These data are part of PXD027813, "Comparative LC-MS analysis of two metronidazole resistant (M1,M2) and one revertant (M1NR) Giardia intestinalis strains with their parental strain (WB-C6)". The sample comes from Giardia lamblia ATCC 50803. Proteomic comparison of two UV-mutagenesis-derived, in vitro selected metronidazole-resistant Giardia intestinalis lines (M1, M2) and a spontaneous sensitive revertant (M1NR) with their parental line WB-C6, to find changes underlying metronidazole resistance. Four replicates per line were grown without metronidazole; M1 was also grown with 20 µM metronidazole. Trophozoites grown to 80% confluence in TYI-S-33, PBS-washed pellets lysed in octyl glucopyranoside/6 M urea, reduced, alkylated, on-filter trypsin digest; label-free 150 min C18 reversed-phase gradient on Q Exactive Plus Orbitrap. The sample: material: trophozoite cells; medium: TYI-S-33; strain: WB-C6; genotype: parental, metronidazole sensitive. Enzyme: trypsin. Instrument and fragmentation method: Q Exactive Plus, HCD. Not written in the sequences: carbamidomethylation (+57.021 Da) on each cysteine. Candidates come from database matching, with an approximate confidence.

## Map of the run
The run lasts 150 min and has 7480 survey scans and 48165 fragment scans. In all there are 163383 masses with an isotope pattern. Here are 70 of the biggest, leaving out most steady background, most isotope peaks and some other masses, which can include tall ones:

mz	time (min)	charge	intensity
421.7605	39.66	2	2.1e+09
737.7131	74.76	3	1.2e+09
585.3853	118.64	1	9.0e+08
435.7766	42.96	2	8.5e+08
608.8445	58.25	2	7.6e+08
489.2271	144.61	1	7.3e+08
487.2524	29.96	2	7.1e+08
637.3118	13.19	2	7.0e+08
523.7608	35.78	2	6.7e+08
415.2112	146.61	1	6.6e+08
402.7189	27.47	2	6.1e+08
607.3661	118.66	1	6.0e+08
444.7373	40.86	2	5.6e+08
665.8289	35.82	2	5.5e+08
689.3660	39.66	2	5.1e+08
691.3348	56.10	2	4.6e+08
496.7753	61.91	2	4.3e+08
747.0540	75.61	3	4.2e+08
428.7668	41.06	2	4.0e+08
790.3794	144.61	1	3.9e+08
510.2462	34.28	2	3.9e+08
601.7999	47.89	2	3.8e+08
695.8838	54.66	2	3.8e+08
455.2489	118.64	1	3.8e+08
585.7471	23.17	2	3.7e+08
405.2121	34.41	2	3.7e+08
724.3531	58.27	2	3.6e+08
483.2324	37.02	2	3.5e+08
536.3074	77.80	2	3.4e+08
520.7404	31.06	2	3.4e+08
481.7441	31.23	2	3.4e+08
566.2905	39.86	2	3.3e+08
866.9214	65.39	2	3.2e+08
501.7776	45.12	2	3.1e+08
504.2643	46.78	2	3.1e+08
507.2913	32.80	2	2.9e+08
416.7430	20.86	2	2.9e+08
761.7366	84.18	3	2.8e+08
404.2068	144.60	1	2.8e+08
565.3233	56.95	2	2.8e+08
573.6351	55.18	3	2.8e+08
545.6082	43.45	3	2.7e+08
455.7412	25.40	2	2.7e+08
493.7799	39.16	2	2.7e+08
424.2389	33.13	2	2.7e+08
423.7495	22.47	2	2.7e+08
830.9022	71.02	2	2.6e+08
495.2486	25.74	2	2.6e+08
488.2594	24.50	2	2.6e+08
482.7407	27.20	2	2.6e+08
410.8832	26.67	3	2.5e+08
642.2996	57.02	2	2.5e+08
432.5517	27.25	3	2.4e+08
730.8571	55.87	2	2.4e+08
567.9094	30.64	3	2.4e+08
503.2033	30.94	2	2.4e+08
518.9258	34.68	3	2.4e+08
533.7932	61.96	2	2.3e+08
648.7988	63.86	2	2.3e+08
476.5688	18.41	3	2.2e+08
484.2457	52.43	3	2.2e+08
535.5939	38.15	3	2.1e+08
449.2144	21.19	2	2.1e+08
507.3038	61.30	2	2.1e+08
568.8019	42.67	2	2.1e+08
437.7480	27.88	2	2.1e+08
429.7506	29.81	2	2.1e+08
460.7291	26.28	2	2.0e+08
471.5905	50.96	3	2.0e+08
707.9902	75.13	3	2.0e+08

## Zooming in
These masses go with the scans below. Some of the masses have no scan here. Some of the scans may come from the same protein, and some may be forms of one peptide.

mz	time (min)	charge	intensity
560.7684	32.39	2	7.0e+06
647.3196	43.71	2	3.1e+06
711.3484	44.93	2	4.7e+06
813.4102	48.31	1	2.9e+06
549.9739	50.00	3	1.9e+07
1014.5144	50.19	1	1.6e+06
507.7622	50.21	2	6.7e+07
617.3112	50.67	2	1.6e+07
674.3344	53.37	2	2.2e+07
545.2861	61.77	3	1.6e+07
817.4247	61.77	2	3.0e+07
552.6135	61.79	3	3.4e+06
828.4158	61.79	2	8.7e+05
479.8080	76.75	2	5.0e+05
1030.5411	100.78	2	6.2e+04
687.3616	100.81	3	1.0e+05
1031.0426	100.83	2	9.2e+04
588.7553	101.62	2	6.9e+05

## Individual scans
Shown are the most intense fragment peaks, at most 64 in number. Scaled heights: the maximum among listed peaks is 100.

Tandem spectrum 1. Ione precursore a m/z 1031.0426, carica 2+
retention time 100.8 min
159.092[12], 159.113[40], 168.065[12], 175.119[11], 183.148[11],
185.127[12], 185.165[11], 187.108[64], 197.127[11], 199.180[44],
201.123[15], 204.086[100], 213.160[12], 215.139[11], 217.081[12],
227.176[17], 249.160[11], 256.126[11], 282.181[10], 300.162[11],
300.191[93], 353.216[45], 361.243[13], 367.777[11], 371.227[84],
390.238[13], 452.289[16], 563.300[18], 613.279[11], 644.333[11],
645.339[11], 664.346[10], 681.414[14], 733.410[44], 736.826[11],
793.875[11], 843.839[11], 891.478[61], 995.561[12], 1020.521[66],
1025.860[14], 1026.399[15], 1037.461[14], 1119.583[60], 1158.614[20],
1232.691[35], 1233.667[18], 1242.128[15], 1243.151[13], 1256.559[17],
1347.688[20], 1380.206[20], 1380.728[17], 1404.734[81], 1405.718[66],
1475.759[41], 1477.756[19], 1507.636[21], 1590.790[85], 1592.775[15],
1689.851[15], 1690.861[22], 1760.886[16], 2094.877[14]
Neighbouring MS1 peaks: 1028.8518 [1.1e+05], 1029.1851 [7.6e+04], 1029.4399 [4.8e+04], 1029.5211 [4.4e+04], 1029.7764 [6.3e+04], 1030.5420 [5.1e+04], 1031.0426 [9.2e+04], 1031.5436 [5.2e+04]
Identified fragments: 361.24 = y3; 563.30 = y5; 733.41 = y7; 891.48 = y9; 1020.52 = y10; 1119.58 = y11; 1232.69 = y12; 1347.69 = y13; 1404.73 = y14; 1475.76 = y15; 1590.79 = y16; 1689.85 = y17; 1760.89 = y18; 187.11 = b2; 300.19 = b3; 371.23 = b4; 282.18 = b3-18; 353.22 = b4-18; 452.29 = b5-18; 159.11 = a2; 185.13 = int. LA; 185.17 = int. VL-28; 197.13 = int. LT-18; 201.12 = int. LS; 213.16 = int. VL; 215.14 = int. LT; 1690.86 = y17 iso1
Peptide call: SVLAVDAGDLVEGTGLSDLTK at M+1
How sure: 0.99
Not ruled out: n/a
Protein: 5' nucleotidase family protein (GL50803_0017205, A8BIC4)

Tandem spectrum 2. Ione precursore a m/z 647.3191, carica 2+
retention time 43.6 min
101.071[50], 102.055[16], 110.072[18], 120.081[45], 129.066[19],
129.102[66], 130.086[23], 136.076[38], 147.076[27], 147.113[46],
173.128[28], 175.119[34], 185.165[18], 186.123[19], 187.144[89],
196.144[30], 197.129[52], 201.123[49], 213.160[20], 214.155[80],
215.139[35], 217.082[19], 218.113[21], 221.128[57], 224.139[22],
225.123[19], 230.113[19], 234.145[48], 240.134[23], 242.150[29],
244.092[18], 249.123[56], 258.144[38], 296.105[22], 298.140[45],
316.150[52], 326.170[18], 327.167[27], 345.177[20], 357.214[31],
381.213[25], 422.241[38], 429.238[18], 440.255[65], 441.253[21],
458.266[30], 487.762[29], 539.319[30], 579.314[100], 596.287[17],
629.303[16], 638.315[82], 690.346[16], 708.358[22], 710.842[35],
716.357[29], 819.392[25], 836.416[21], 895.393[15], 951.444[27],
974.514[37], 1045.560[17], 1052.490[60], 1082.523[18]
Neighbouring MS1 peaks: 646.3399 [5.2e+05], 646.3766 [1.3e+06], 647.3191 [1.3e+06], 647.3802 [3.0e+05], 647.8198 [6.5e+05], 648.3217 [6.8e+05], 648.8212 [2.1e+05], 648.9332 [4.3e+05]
Identified fragments: 147.11 = y1; 234.15 = y2; 381.21 = y3; 579.31 = y5; 708.36 = y6; 836.42 = y7; 951.44 = y8; 1052.49 = y9; 242.15 = b2; 129.10 = y1-18; 130.09 = y1-17; 690.35 = y6-18; 819.39 = y7-17; 224.14 = b2-18; 225.12 = b2-17; 326.17 = b3-17; 101.07 = a1; 214.16 = a2; 638.32 = parent-18^2; 102.06 = immonium E; 120.08 = immonium F
Peptide call: QLTDQEPTFSK
How sure: 0.99
Not ruled out: n/a
Protein: Ribosomal protein L11 (GL50803_005593, A8BI95)

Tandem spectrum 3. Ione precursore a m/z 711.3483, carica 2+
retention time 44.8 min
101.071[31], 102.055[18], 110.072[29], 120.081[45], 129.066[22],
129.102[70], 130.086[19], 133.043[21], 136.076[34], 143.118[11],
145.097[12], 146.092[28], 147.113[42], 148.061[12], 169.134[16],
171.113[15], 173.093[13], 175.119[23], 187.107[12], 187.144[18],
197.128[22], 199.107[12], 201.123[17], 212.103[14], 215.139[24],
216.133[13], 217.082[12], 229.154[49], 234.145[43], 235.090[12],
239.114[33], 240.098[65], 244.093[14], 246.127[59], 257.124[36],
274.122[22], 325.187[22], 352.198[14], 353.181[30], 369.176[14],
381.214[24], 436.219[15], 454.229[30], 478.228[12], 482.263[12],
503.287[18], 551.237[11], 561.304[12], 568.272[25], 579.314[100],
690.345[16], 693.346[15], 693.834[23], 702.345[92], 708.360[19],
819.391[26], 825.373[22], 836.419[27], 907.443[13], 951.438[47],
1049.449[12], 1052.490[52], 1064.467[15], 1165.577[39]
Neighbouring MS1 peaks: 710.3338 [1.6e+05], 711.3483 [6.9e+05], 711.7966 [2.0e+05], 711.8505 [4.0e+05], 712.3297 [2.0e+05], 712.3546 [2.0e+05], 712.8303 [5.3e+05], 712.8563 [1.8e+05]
Against scan 2, this peptide measures about 128.06 Da heavier. The peaks in common include scan 2's y1, y2, y3, y5, y6, y7, y8 and y9.
Identified fragments: 147.11 = y1; 234.15 = y2; 381.21 = y3; 482.26 = y4; 579.31 = y5; 708.36 = y6; 836.42 = y7; 951.44 = y8; 1052.49 = y9; 1165.58 = y10; 257.12 = b2; 129.10 = y1-18; 130.09 = y1-17; 216.13 = y2-18; 561.30 = y5-18; 690.35 = y6-18; 819.39 = y7-17; 239.11 = b2-18; 240.10 = b2-17; 352.20 = b3-18; 353.18 = b3-17; 454.23 = b4-17; 568.27 = b5-18; 825.37 = b7-18; 101.07 = a1; 702.35 = parent-18^2; 171.11 = int. PT-28; 187.14 = int. LT-28; 197.13 = int. LT-18; 199.11 = int. PT; 215.14 = int. LT; 217.08 = int. TD; 244.09 = int. DQ; 102.06 = immonium E; 120.08 = immonium F
Peptide call: QQLTDQEPTFSK
How sure: 0.99
Not ruled out: n/a
Protein: Ribosomal protein L11 (GL50803_005593, A8BI95)

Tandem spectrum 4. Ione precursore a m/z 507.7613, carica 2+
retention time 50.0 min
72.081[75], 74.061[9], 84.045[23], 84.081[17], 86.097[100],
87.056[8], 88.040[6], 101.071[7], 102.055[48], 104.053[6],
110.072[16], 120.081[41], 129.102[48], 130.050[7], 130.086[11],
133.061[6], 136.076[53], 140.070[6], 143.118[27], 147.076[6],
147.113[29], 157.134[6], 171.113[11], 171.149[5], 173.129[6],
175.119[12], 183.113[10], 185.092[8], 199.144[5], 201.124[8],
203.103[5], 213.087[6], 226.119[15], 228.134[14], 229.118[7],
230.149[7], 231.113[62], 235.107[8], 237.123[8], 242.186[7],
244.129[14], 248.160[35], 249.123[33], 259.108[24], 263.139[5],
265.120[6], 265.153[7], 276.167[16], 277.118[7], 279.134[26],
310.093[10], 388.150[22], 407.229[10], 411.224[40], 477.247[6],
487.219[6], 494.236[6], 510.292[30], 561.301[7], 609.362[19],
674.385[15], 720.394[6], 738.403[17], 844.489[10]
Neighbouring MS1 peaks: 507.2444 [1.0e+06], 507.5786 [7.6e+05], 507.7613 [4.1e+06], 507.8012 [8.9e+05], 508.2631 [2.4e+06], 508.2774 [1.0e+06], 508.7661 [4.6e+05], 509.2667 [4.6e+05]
Identified fragments: 147.11 = y1; 248.16 = y2; 411.22 = y3; 510.29 = y4; 609.36 = y5; 738.40 = y6; 277.12 = b2; 129.10 = y1-18; 130.09 = y1-17; 230.15 = y2-18; 720.39 = y6-18; 259.11 = b2-18; 388.15 = b3-18; 487.22 = b4-18; 102.06 = a1; 249.12 = a2; 171.15 = int. VV-28; 199.14 = int. VV; 201.12 = int. EV-28; 229.12 = int. EV; 237.12 = int. YT-28; 263.14 = int. VY; 265.12 = int. YT; 72.08 = immonium V; 74.06 = immonium T; 84.05 = immonium E-18; 84.08 = immonium K-17; 120.08 = immonium F; 136.08 = immonium Y
Peptide call: EFEVVYTK
How sure: 0.99
Not ruled out: n/a
Protein: Ribosomal protein L11 (GL50803_005593, A8BI95)

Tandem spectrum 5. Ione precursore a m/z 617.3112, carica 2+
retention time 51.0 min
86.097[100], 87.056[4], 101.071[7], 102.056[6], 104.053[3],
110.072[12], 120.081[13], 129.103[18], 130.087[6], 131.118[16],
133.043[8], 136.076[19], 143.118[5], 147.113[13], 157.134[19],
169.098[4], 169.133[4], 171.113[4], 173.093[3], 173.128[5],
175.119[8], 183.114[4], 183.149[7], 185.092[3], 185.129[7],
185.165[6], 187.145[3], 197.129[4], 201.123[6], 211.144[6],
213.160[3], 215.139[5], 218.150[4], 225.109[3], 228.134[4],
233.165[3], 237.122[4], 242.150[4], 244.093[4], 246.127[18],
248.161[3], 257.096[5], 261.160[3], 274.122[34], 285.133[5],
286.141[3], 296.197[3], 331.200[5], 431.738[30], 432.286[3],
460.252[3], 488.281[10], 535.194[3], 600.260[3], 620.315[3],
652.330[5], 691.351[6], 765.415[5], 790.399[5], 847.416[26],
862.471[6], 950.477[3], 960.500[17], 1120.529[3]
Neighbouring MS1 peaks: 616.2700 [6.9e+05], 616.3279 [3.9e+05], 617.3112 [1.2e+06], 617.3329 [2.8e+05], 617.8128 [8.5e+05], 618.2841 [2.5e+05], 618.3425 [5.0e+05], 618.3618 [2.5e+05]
Identified fragments: 147.11 = y1; 248.16 = y2; 432.29 = y4; 790.40 = y8; 847.42 = y9; 960.50 = y10; 1120.53 = y11; 274.12 = b2; 129.10 = y1-18; 130.09 = y1-17; 246.13 = a2; 143.12 = int. IG-28; 157.13 = int. AL-28; 171.11 = int. IG; 185.13 = int. AL; 187.15 = int. LT-28; 197.13 = int. LT-18; 215.14 = int. LT; 228.13 = int. IGG; 244.09 = int. GGE; 86.10 = immonium L/I; 102.06 = immonium E; 133.04 = immonium C(cam)
Peptide call: ICIGGEGDALTK
How sure: 0.99
Not ruled out: n/a
Protein: Ribosomal protein L11 (GL50803_005593, A8BI95)

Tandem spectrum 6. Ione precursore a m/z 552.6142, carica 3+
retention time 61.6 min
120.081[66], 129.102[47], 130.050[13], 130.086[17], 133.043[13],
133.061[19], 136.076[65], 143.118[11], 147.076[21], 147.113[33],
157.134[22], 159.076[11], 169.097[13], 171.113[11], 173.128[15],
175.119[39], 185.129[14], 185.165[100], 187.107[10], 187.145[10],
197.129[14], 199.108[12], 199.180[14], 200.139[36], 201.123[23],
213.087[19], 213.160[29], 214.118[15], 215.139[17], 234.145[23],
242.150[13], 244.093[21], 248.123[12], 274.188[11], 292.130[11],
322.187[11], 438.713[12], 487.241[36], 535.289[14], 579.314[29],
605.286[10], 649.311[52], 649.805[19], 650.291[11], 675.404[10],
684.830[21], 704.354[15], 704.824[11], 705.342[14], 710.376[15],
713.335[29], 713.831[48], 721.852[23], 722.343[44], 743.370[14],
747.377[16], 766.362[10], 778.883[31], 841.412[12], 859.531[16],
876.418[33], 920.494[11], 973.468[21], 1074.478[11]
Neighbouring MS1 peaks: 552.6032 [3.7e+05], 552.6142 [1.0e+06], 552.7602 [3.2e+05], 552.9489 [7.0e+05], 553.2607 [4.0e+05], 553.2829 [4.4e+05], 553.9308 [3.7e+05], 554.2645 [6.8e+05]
Identified fragments: 147.11 = y1; 234.15 = y2; 579.31 = y5; 1074.48 = y9; 722.34 = y12^2; 778.88 = y13^2; 213.16 = b2; 129.10 = y1-18; 130.09 = y1-17; 649.31 = y11-18^2; 713.34 = y12-18^2; 713.83 = y12-17^2; 185.17 = a2; 120.08 = immonium F
Peptide call: VLQQLTDQEPTFSK, carrying a sodium ion in place of a proton (+21.982 Da) at an undetermined site
How sure: 0.40
Not ruled out: n/a
Protein: Ribosomal protein L11 (GL50803_005593, A8BI95), if the peptide is right

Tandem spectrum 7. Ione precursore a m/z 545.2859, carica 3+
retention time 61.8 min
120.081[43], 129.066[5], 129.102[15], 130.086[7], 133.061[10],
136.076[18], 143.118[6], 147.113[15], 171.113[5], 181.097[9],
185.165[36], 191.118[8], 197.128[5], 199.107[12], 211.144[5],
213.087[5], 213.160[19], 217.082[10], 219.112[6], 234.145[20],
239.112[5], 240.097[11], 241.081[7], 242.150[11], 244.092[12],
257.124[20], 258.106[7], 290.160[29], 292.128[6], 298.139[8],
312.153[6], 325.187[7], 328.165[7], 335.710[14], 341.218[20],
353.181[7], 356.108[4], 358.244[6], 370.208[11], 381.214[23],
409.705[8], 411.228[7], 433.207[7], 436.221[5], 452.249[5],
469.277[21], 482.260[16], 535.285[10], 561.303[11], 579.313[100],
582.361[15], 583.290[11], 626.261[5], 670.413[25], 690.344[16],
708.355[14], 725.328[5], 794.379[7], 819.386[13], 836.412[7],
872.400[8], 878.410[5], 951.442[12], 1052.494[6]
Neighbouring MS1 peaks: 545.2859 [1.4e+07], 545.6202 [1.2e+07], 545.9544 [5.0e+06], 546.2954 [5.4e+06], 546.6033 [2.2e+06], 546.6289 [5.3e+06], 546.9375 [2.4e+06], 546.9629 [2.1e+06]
Against scan 3, the neutral mass is about 212.15 Da heavier. Recurring here: that scan's y2, y3, y4, y5, y6, y7, y8 and y9. Shifted by that mass: that scan's b2 to 469.28 (b4 here).
Identified fragments: 147.11 = y1; 234.15 = y2; 381.21 = y3; 482.26 = y4; 579.31 = y5; 290.16 = y5^2; 708.36 = y6; 836.41 = y7; 951.44 = y8; 1052.49 = y9; 583.29 = y10^2; 213.16 = b2; 341.22 = b3; 469.28 = b4; 582.36 = b5; 129.10 = y1-18; 130.09 = y1-17; 561.30 = y5-18; 690.34 = y6-18; 819.39 = y7-17; 409.71 = y7-18^2; 452.25 = b4-17; 185.17 = a2; 171.11 = int. PT-28; 181.10 = int. PT-18; 199.11 = int. PT; 217.08 = int. TD; 240.10 = int. QE-18; 242.15 = int. LQ; 244.09 = int. DQ; 257.12 = int. QQ; 258.11 = int. QE; 370.21 = int. LQQ; 433.21 = int. PTFS; 120.08 = immonium F
Peptide call: VLQQLTDQEPTFSK
How sure: 0.99
Not ruled out: n/a
Protein: Ribosomal protein L11 (GL50803_005593, A8BI95)

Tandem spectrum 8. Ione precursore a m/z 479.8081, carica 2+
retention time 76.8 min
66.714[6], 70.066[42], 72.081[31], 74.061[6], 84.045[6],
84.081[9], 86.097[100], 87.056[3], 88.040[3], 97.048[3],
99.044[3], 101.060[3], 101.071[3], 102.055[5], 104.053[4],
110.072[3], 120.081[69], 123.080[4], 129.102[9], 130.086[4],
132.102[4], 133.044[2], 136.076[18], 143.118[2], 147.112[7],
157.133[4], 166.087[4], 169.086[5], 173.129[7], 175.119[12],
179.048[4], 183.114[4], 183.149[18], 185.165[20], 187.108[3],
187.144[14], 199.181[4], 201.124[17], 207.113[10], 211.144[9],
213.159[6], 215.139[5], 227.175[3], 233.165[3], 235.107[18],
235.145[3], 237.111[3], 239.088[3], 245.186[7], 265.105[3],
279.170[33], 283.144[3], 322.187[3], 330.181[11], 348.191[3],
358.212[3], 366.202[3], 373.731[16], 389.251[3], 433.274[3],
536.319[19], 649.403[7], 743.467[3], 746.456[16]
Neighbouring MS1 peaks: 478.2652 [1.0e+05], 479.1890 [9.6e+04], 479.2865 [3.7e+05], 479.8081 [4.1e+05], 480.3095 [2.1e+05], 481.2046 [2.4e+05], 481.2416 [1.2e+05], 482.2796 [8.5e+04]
Identified fragments: 175.12 = y1; 389.25 = y3; 536.32 = y4; 649.40 = y5; 746.46 = y6; 373.73 = y6^2; 213.16 = b2; 185.17 = a2; 183.15 = int. LP-28; 187.14 = int. IT-28; 211.14 = int. LP; 215.14 = int. IT; 358.21 = int. PLF; 70.07 = immonium P; 72.08 = immonium V; 74.06 = immonium T; 86.10 = immonium L/I; 120.08 = immonium F
Peptide call: VLPLFITR
How sure: 0.75
Not ruled out: n/a
Protein: Alpha-13 giardin (GL50803_001076, E2RTR9), if the peptide is right

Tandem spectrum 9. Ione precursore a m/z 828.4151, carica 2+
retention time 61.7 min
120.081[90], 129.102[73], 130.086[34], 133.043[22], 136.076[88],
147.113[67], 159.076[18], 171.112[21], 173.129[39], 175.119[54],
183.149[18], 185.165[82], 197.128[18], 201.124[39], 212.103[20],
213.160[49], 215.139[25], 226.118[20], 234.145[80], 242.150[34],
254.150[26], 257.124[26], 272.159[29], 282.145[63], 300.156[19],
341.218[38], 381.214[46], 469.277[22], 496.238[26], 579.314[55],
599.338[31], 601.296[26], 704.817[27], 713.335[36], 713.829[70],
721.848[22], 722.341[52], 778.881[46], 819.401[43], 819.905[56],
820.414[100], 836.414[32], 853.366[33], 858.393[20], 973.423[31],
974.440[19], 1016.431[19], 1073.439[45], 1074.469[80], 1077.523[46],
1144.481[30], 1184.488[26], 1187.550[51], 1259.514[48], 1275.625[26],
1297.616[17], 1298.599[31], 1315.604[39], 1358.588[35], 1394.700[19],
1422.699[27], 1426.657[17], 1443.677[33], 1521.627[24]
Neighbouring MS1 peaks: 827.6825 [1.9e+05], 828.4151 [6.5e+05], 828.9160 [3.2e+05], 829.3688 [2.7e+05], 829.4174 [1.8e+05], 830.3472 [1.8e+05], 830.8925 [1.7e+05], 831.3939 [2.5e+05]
Against scan 7, the neutral mass is about 21.98 Da heavier. The peaks in common include scan 7's b2, b3, b4, y1, y2, y3, y5 and y7. Shifted by that mass: scan 7's y8 to 973.42, y9 to 1074.47.
Identified fragments: 147.11 = y1; 234.15 = y2; 381.21 = y3; 579.31 = y5; 836.41 = y7; 973.42 = y8; 1074.47 = y9; 1187.55 = y10; 1315.60 = y11; 1443.68 = y12; 722.34 = y12^2; 778.88 = y13^2; 213.16 = b2; 341.22 = b3; 469.28 = b4; 820.41 = b7; 1077.52 = b9; 1275.63 = b11; 1422.70 = b12; 129.10 = y1-18; 130.09 = y1-17; 1297.62 = y11-18; 1298.60 = y11-17; 1426.66 = y12-17; 713.34 = y12-18^2; 713.83 = y12-17^2; 185.17 = a2; 1394.70 = a12; 819.40 = parent-18^2; 819.91 = parent-17^2; 197.13 = int. LT-18; 215.14 = int. LT; 242.15 = int. LQ; 257.12 = int. QQ; 120.08 = immonium F
Peptide call: VLQQLTDQEPTFSK plus a sodium ion in place of a proton (+21.982 Da), site not determined
How sure: 0.90
Not ruled out: n/a
Protein: Ribosomal protein L11 (GL50803_005593, A8BI95)

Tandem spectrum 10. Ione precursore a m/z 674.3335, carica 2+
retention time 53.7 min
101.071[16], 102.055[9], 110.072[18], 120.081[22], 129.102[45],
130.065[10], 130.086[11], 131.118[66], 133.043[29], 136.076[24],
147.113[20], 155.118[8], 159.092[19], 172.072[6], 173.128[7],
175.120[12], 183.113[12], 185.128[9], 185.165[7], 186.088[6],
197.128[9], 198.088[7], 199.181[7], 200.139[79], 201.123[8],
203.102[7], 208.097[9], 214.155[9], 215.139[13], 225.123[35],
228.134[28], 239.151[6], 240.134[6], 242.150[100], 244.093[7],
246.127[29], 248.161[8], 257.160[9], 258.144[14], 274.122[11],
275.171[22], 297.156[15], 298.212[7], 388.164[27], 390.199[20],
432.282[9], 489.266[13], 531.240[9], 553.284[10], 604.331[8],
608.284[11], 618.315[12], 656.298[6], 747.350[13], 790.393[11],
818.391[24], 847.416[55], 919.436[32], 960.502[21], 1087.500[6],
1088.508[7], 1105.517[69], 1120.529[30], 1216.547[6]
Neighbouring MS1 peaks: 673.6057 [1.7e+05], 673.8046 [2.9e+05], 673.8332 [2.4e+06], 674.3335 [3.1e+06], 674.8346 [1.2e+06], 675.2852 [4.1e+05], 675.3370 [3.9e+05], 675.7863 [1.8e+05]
Compared with scan 5, the neutral mass is about 114.04 Da heavier. Recurring here: scan 5's y1, y2, y4, y8, y9, y10 and y11. Shifted by that mass: scan 5's b2 to 388.16 (b3 here).
Identified fragments: 147.11 = y1; 248.16 = y2; 432.28 = y4; 604.33 = y6; 790.39 = y8; 847.42 = y9; 960.50 = y10; 1120.53 = y11; 228.13 = b2; 388.16 = b3; 129.10 = y1-18; 130.09 = y1-17; 200.14 = a2; 244.09 = int. GGE; 102.06 = immonium E; 133.04 = immonium C(cam)
Peptide call: NICIGGEGDALTK
How sure: 0.99
Not ruled out: n/a
Protein: Ribosomal protein L11 (GL50803_005593, A8BI95)
Probably mixed in: LQWTAEEVDQK/2 at m/z 673.83, with 242.15 = b2; 275.17 = y2; 390.20 = y3; 489.27 = y4; 747.35 = y6; 818.39 = y7; 919.44 = y8; 1105.52 = y9

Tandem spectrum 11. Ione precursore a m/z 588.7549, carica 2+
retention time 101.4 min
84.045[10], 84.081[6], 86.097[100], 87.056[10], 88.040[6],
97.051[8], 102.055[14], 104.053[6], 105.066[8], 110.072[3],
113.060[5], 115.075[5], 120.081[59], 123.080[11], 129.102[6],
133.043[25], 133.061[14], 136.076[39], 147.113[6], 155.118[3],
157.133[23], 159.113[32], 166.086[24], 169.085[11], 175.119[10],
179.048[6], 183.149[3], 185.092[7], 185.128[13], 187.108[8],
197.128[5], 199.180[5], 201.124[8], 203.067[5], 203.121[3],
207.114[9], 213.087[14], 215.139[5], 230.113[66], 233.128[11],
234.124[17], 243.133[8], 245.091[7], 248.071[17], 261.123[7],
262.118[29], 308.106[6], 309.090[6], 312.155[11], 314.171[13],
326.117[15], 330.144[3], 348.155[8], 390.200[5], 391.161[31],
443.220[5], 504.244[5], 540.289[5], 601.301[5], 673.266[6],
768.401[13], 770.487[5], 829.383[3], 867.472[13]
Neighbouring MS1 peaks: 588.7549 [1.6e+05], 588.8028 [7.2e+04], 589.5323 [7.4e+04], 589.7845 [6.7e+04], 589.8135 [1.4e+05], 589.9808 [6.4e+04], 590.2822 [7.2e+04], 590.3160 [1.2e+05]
Identified fragments: 166.09 = y1; 326.12 = y2; 673.27 = y5; 262.12 = b2; 391.16 = b3; 504.24 = b4; 601.30 = b5; 308.11 = y2-18; 245.09 = b2-17; 87.06 = a1; 234.12 = a2; 215.14 = int. EL-28; 233.13 = int. PY-28; 243.13 = int. EL; 248.07 = int. SC; 261.12 = int. PY; 330.14 = int. PYS-18; 348.16 = int. PYS; 390.20 = int. FEL; 84.05 = immonium E-18; 86.10 = immonium L/I; 102.06 = immonium E; 120.08 = immonium F; 133.04 = immonium C(cam); 136.08 = immonium Y
Peptide call: NFELPYSCF
How sure: 0.99
Not ruled out: n/a
Protein: Ribosomal protein L11 (GL50803_005593, A8BI95)

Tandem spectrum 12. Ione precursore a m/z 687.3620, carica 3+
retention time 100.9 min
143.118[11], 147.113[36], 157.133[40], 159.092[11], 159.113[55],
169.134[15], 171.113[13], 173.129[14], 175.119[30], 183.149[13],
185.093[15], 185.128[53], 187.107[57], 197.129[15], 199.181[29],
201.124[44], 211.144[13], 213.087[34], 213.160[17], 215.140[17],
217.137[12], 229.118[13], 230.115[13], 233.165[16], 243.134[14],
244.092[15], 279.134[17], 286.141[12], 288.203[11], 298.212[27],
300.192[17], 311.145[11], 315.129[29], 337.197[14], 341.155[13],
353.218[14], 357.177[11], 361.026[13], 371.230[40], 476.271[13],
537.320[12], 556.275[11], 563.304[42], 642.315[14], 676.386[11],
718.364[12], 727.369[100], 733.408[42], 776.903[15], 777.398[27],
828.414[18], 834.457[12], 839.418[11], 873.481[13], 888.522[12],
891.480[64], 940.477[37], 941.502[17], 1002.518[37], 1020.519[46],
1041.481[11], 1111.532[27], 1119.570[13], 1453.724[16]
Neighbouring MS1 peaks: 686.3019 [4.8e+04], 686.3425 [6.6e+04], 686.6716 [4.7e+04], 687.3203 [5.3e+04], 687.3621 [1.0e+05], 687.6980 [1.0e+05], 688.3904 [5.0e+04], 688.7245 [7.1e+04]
Identified fragments: 147.11 = y1; 476.27 = y4; 563.30 = y5; 676.39 = y6; 733.41 = y7; 834.46 = y8; 891.48 = y9; 1020.52 = y10; 187.11 = b2; 300.19 = b3; 371.23 = b4; 828.41 = b9; 941.50 = b10; 1002.52 = y10-18; 353.22 = b4-18; 159.11 = a2; 244.09 = int. DAG; 286.14 = int. AVD; 357.18 = int. AVDA
Peptide call: SVLAVDAGDLVEGTGLSDLTK
How sure: 0.99
Not ruled out: n/a
Protein: 5' nucleotidase family protein (GL50803_0017205, A8BIC4)

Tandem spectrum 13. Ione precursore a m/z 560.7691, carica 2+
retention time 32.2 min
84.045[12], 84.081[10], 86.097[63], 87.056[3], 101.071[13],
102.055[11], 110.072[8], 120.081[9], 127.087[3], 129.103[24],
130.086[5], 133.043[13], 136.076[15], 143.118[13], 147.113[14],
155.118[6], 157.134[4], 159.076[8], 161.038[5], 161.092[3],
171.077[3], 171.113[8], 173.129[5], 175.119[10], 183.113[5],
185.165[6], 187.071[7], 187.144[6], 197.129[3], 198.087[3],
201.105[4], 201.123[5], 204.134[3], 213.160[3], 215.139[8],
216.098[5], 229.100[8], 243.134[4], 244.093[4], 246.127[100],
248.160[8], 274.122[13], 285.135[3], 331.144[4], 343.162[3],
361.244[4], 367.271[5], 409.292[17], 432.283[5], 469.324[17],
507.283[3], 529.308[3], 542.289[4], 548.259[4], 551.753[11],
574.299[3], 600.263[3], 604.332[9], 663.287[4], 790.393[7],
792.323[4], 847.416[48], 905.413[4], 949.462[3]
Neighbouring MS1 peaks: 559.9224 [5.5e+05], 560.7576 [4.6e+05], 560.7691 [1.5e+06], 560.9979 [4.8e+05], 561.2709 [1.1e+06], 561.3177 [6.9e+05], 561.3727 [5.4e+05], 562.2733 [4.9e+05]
Compared with scan 5, the neutral mass is about 113.08 Da lighter. The peaks in common include scan 5's y1, y2, y4, y8 and y9.
Identified fragments: 147.11 = y1; 248.16 = y2; 361.24 = y3; 432.28 = y4; 604.33 = y6; 790.39 = y8; 847.42 = y9; 274.12 = b2; 331.14 = b3; 129.10 = y1-18; 130.09 = y1-17; 133.04 = a1; 246.13 = a2; 143.12 = int. IG-28; 159.08 = int. GE-28; 171.11 = int. IG; 187.07 = int. GE; 187.14 = int. LT-28; 197.13 = int. LT-18; 215.14 = int. LT; 244.09 = int. GGE; 84.05 = immonium E-18; 84.08 = immonium K-17; 86.10 = immonium L/I; 102.06 = immonium E
Peptide call: CIGGEGDALTK
How sure: 0.99
Not ruled out: n/a
Protein: Ribosomal protein L11 (GL50803_005593, A8BI95)

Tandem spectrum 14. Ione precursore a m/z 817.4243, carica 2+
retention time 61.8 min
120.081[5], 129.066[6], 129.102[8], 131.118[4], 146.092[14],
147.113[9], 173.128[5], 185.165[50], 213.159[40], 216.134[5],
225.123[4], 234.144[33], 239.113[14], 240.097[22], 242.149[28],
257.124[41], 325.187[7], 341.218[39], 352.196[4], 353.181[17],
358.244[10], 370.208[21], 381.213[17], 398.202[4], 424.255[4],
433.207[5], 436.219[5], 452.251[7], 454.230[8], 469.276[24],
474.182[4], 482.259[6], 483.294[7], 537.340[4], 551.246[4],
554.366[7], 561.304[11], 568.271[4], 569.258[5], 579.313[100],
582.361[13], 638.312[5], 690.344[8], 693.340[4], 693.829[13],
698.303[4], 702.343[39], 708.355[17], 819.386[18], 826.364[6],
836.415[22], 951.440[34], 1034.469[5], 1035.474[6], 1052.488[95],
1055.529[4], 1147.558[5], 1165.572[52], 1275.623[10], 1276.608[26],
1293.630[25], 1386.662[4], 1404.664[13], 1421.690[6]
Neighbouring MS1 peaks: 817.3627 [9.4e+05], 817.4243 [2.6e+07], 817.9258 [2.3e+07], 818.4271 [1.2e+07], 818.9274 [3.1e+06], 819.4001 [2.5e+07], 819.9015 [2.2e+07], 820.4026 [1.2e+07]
The same neutral mass as scan 7, in a different charge state and at about the same time. The peaks in common include that scan's y2, y3, y4, y5, y6, y7, y8 and y9.
Identified fragments: 147.11 = y1; 234.14 = y2; 381.21 = y3; 482.26 = y4; 579.31 = y5; 708.36 = y6; 836.42 = y7; 951.44 = y8; 1052.49 = y9; 1165.57 = y10; 1293.63 = y11; 1421.69 = y12; 213.16 = b2; 341.22 = b3; 469.28 = b4; 582.36 = b5; 1055.53 = b9; 129.10 = y1-18; 216.13 = y2-18; 561.30 = y5-18; 690.34 = y6-18; 819.39 = y7-17; 1034.47 = y9-18; 1147.56 = y10-18; 1275.62 = y11-18; 1276.61 = y11-17; 638.31 = y11-18^2; 1404.66 = y12-17; 702.34 = y12-18^2; 452.25 = b4-17; 185.17 = a2; 554.37 = a5; 242.15 = int. LQ; 257.12 = int. QQ; 370.21 = int. LQQ; 433.21 = int. PTFS; 474.18 = int. TDQE; 483.29 = int. LQQL; 120.08 = immonium F; 1035.47 = y9-18 iso1
Peptide call: VLQQLTDQEPTFSK
How sure: 0.99
Not ruled out: n/a
Protein: Ribosomal protein L11 (GL50803_005593, A8BI95)

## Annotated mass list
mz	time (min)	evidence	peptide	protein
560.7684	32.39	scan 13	CIGGEGDALTK	Ribosomal protein L11 (A8BI95)
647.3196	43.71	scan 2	QLTDQEPTFSK	Ribosomal protein L11 (A8BI95)
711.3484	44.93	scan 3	QQLTDQEPTFSK	Ribosomal protein L11 (A8BI95)
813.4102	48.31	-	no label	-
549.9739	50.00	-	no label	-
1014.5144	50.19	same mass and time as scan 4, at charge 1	EFEVVYTK	Ribosomal protein L11 (A8BI95)
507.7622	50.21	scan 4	EFEVVYTK	Ribosomal protein L11 (A8BI95)
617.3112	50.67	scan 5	ICIGGEGDALTK	Ribosomal protein L11 (A8BI95)
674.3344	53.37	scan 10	NICIGGEGDALTK	Ribosomal protein L11 (A8BI95)
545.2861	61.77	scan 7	VLQQLTDQEPTFSK	Ribosomal protein L11 (A8BI95)
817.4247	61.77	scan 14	VLQQLTDQEPTFSK	Ribosomal protein L11 (A8BI95)
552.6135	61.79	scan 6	VLQQLTDQEPTFSK with a sodium ion in place of a proton (+21.982 Da) (unlocalised) (only a guess)	Ribosomal protein L11 (A8BI95), if the peptide is right
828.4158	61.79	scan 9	VLQQLTDQEPTFSK with a sodium ion in place of a proton (+21.982 Da); the site is not settled	Ribosomal protein L11 (A8BI95)
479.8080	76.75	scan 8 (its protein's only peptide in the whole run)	VLPLFITR (uncertain)	Alpha-13 giardin (E2RTR9), if the peptide is right (rests on one peptide)
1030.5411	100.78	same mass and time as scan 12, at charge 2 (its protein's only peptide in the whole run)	SVLAVDAGDLVEGTGLSDLTK	5' nucleotidase family protein (A8BIC4) (rests on one peptide)
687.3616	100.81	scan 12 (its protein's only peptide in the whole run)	SVLAVDAGDLVEGTGLSDLTK	5' nucleotidase family protein (A8BIC4) (rests on one peptide)
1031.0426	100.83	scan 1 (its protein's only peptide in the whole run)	SVLAVDAGDLVEGTGLSDLTK at M+1	5' nucleotidase family protein (A8BIC4) (rests on one peptide)
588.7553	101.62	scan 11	NFELPYSCF	Ribosomal protein L11 (A8BI95)

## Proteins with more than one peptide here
- Scans 2, 3, 4, 5, 7, 9, 10, 11, 13 and 14: 8 peptides of Ribosomal protein L11 (GL50803_005593, A8BI95). These scans cover residues 20-32, 36-49, 88-96 and 166-173 of its 173 residues. Scan 6 may belong here too.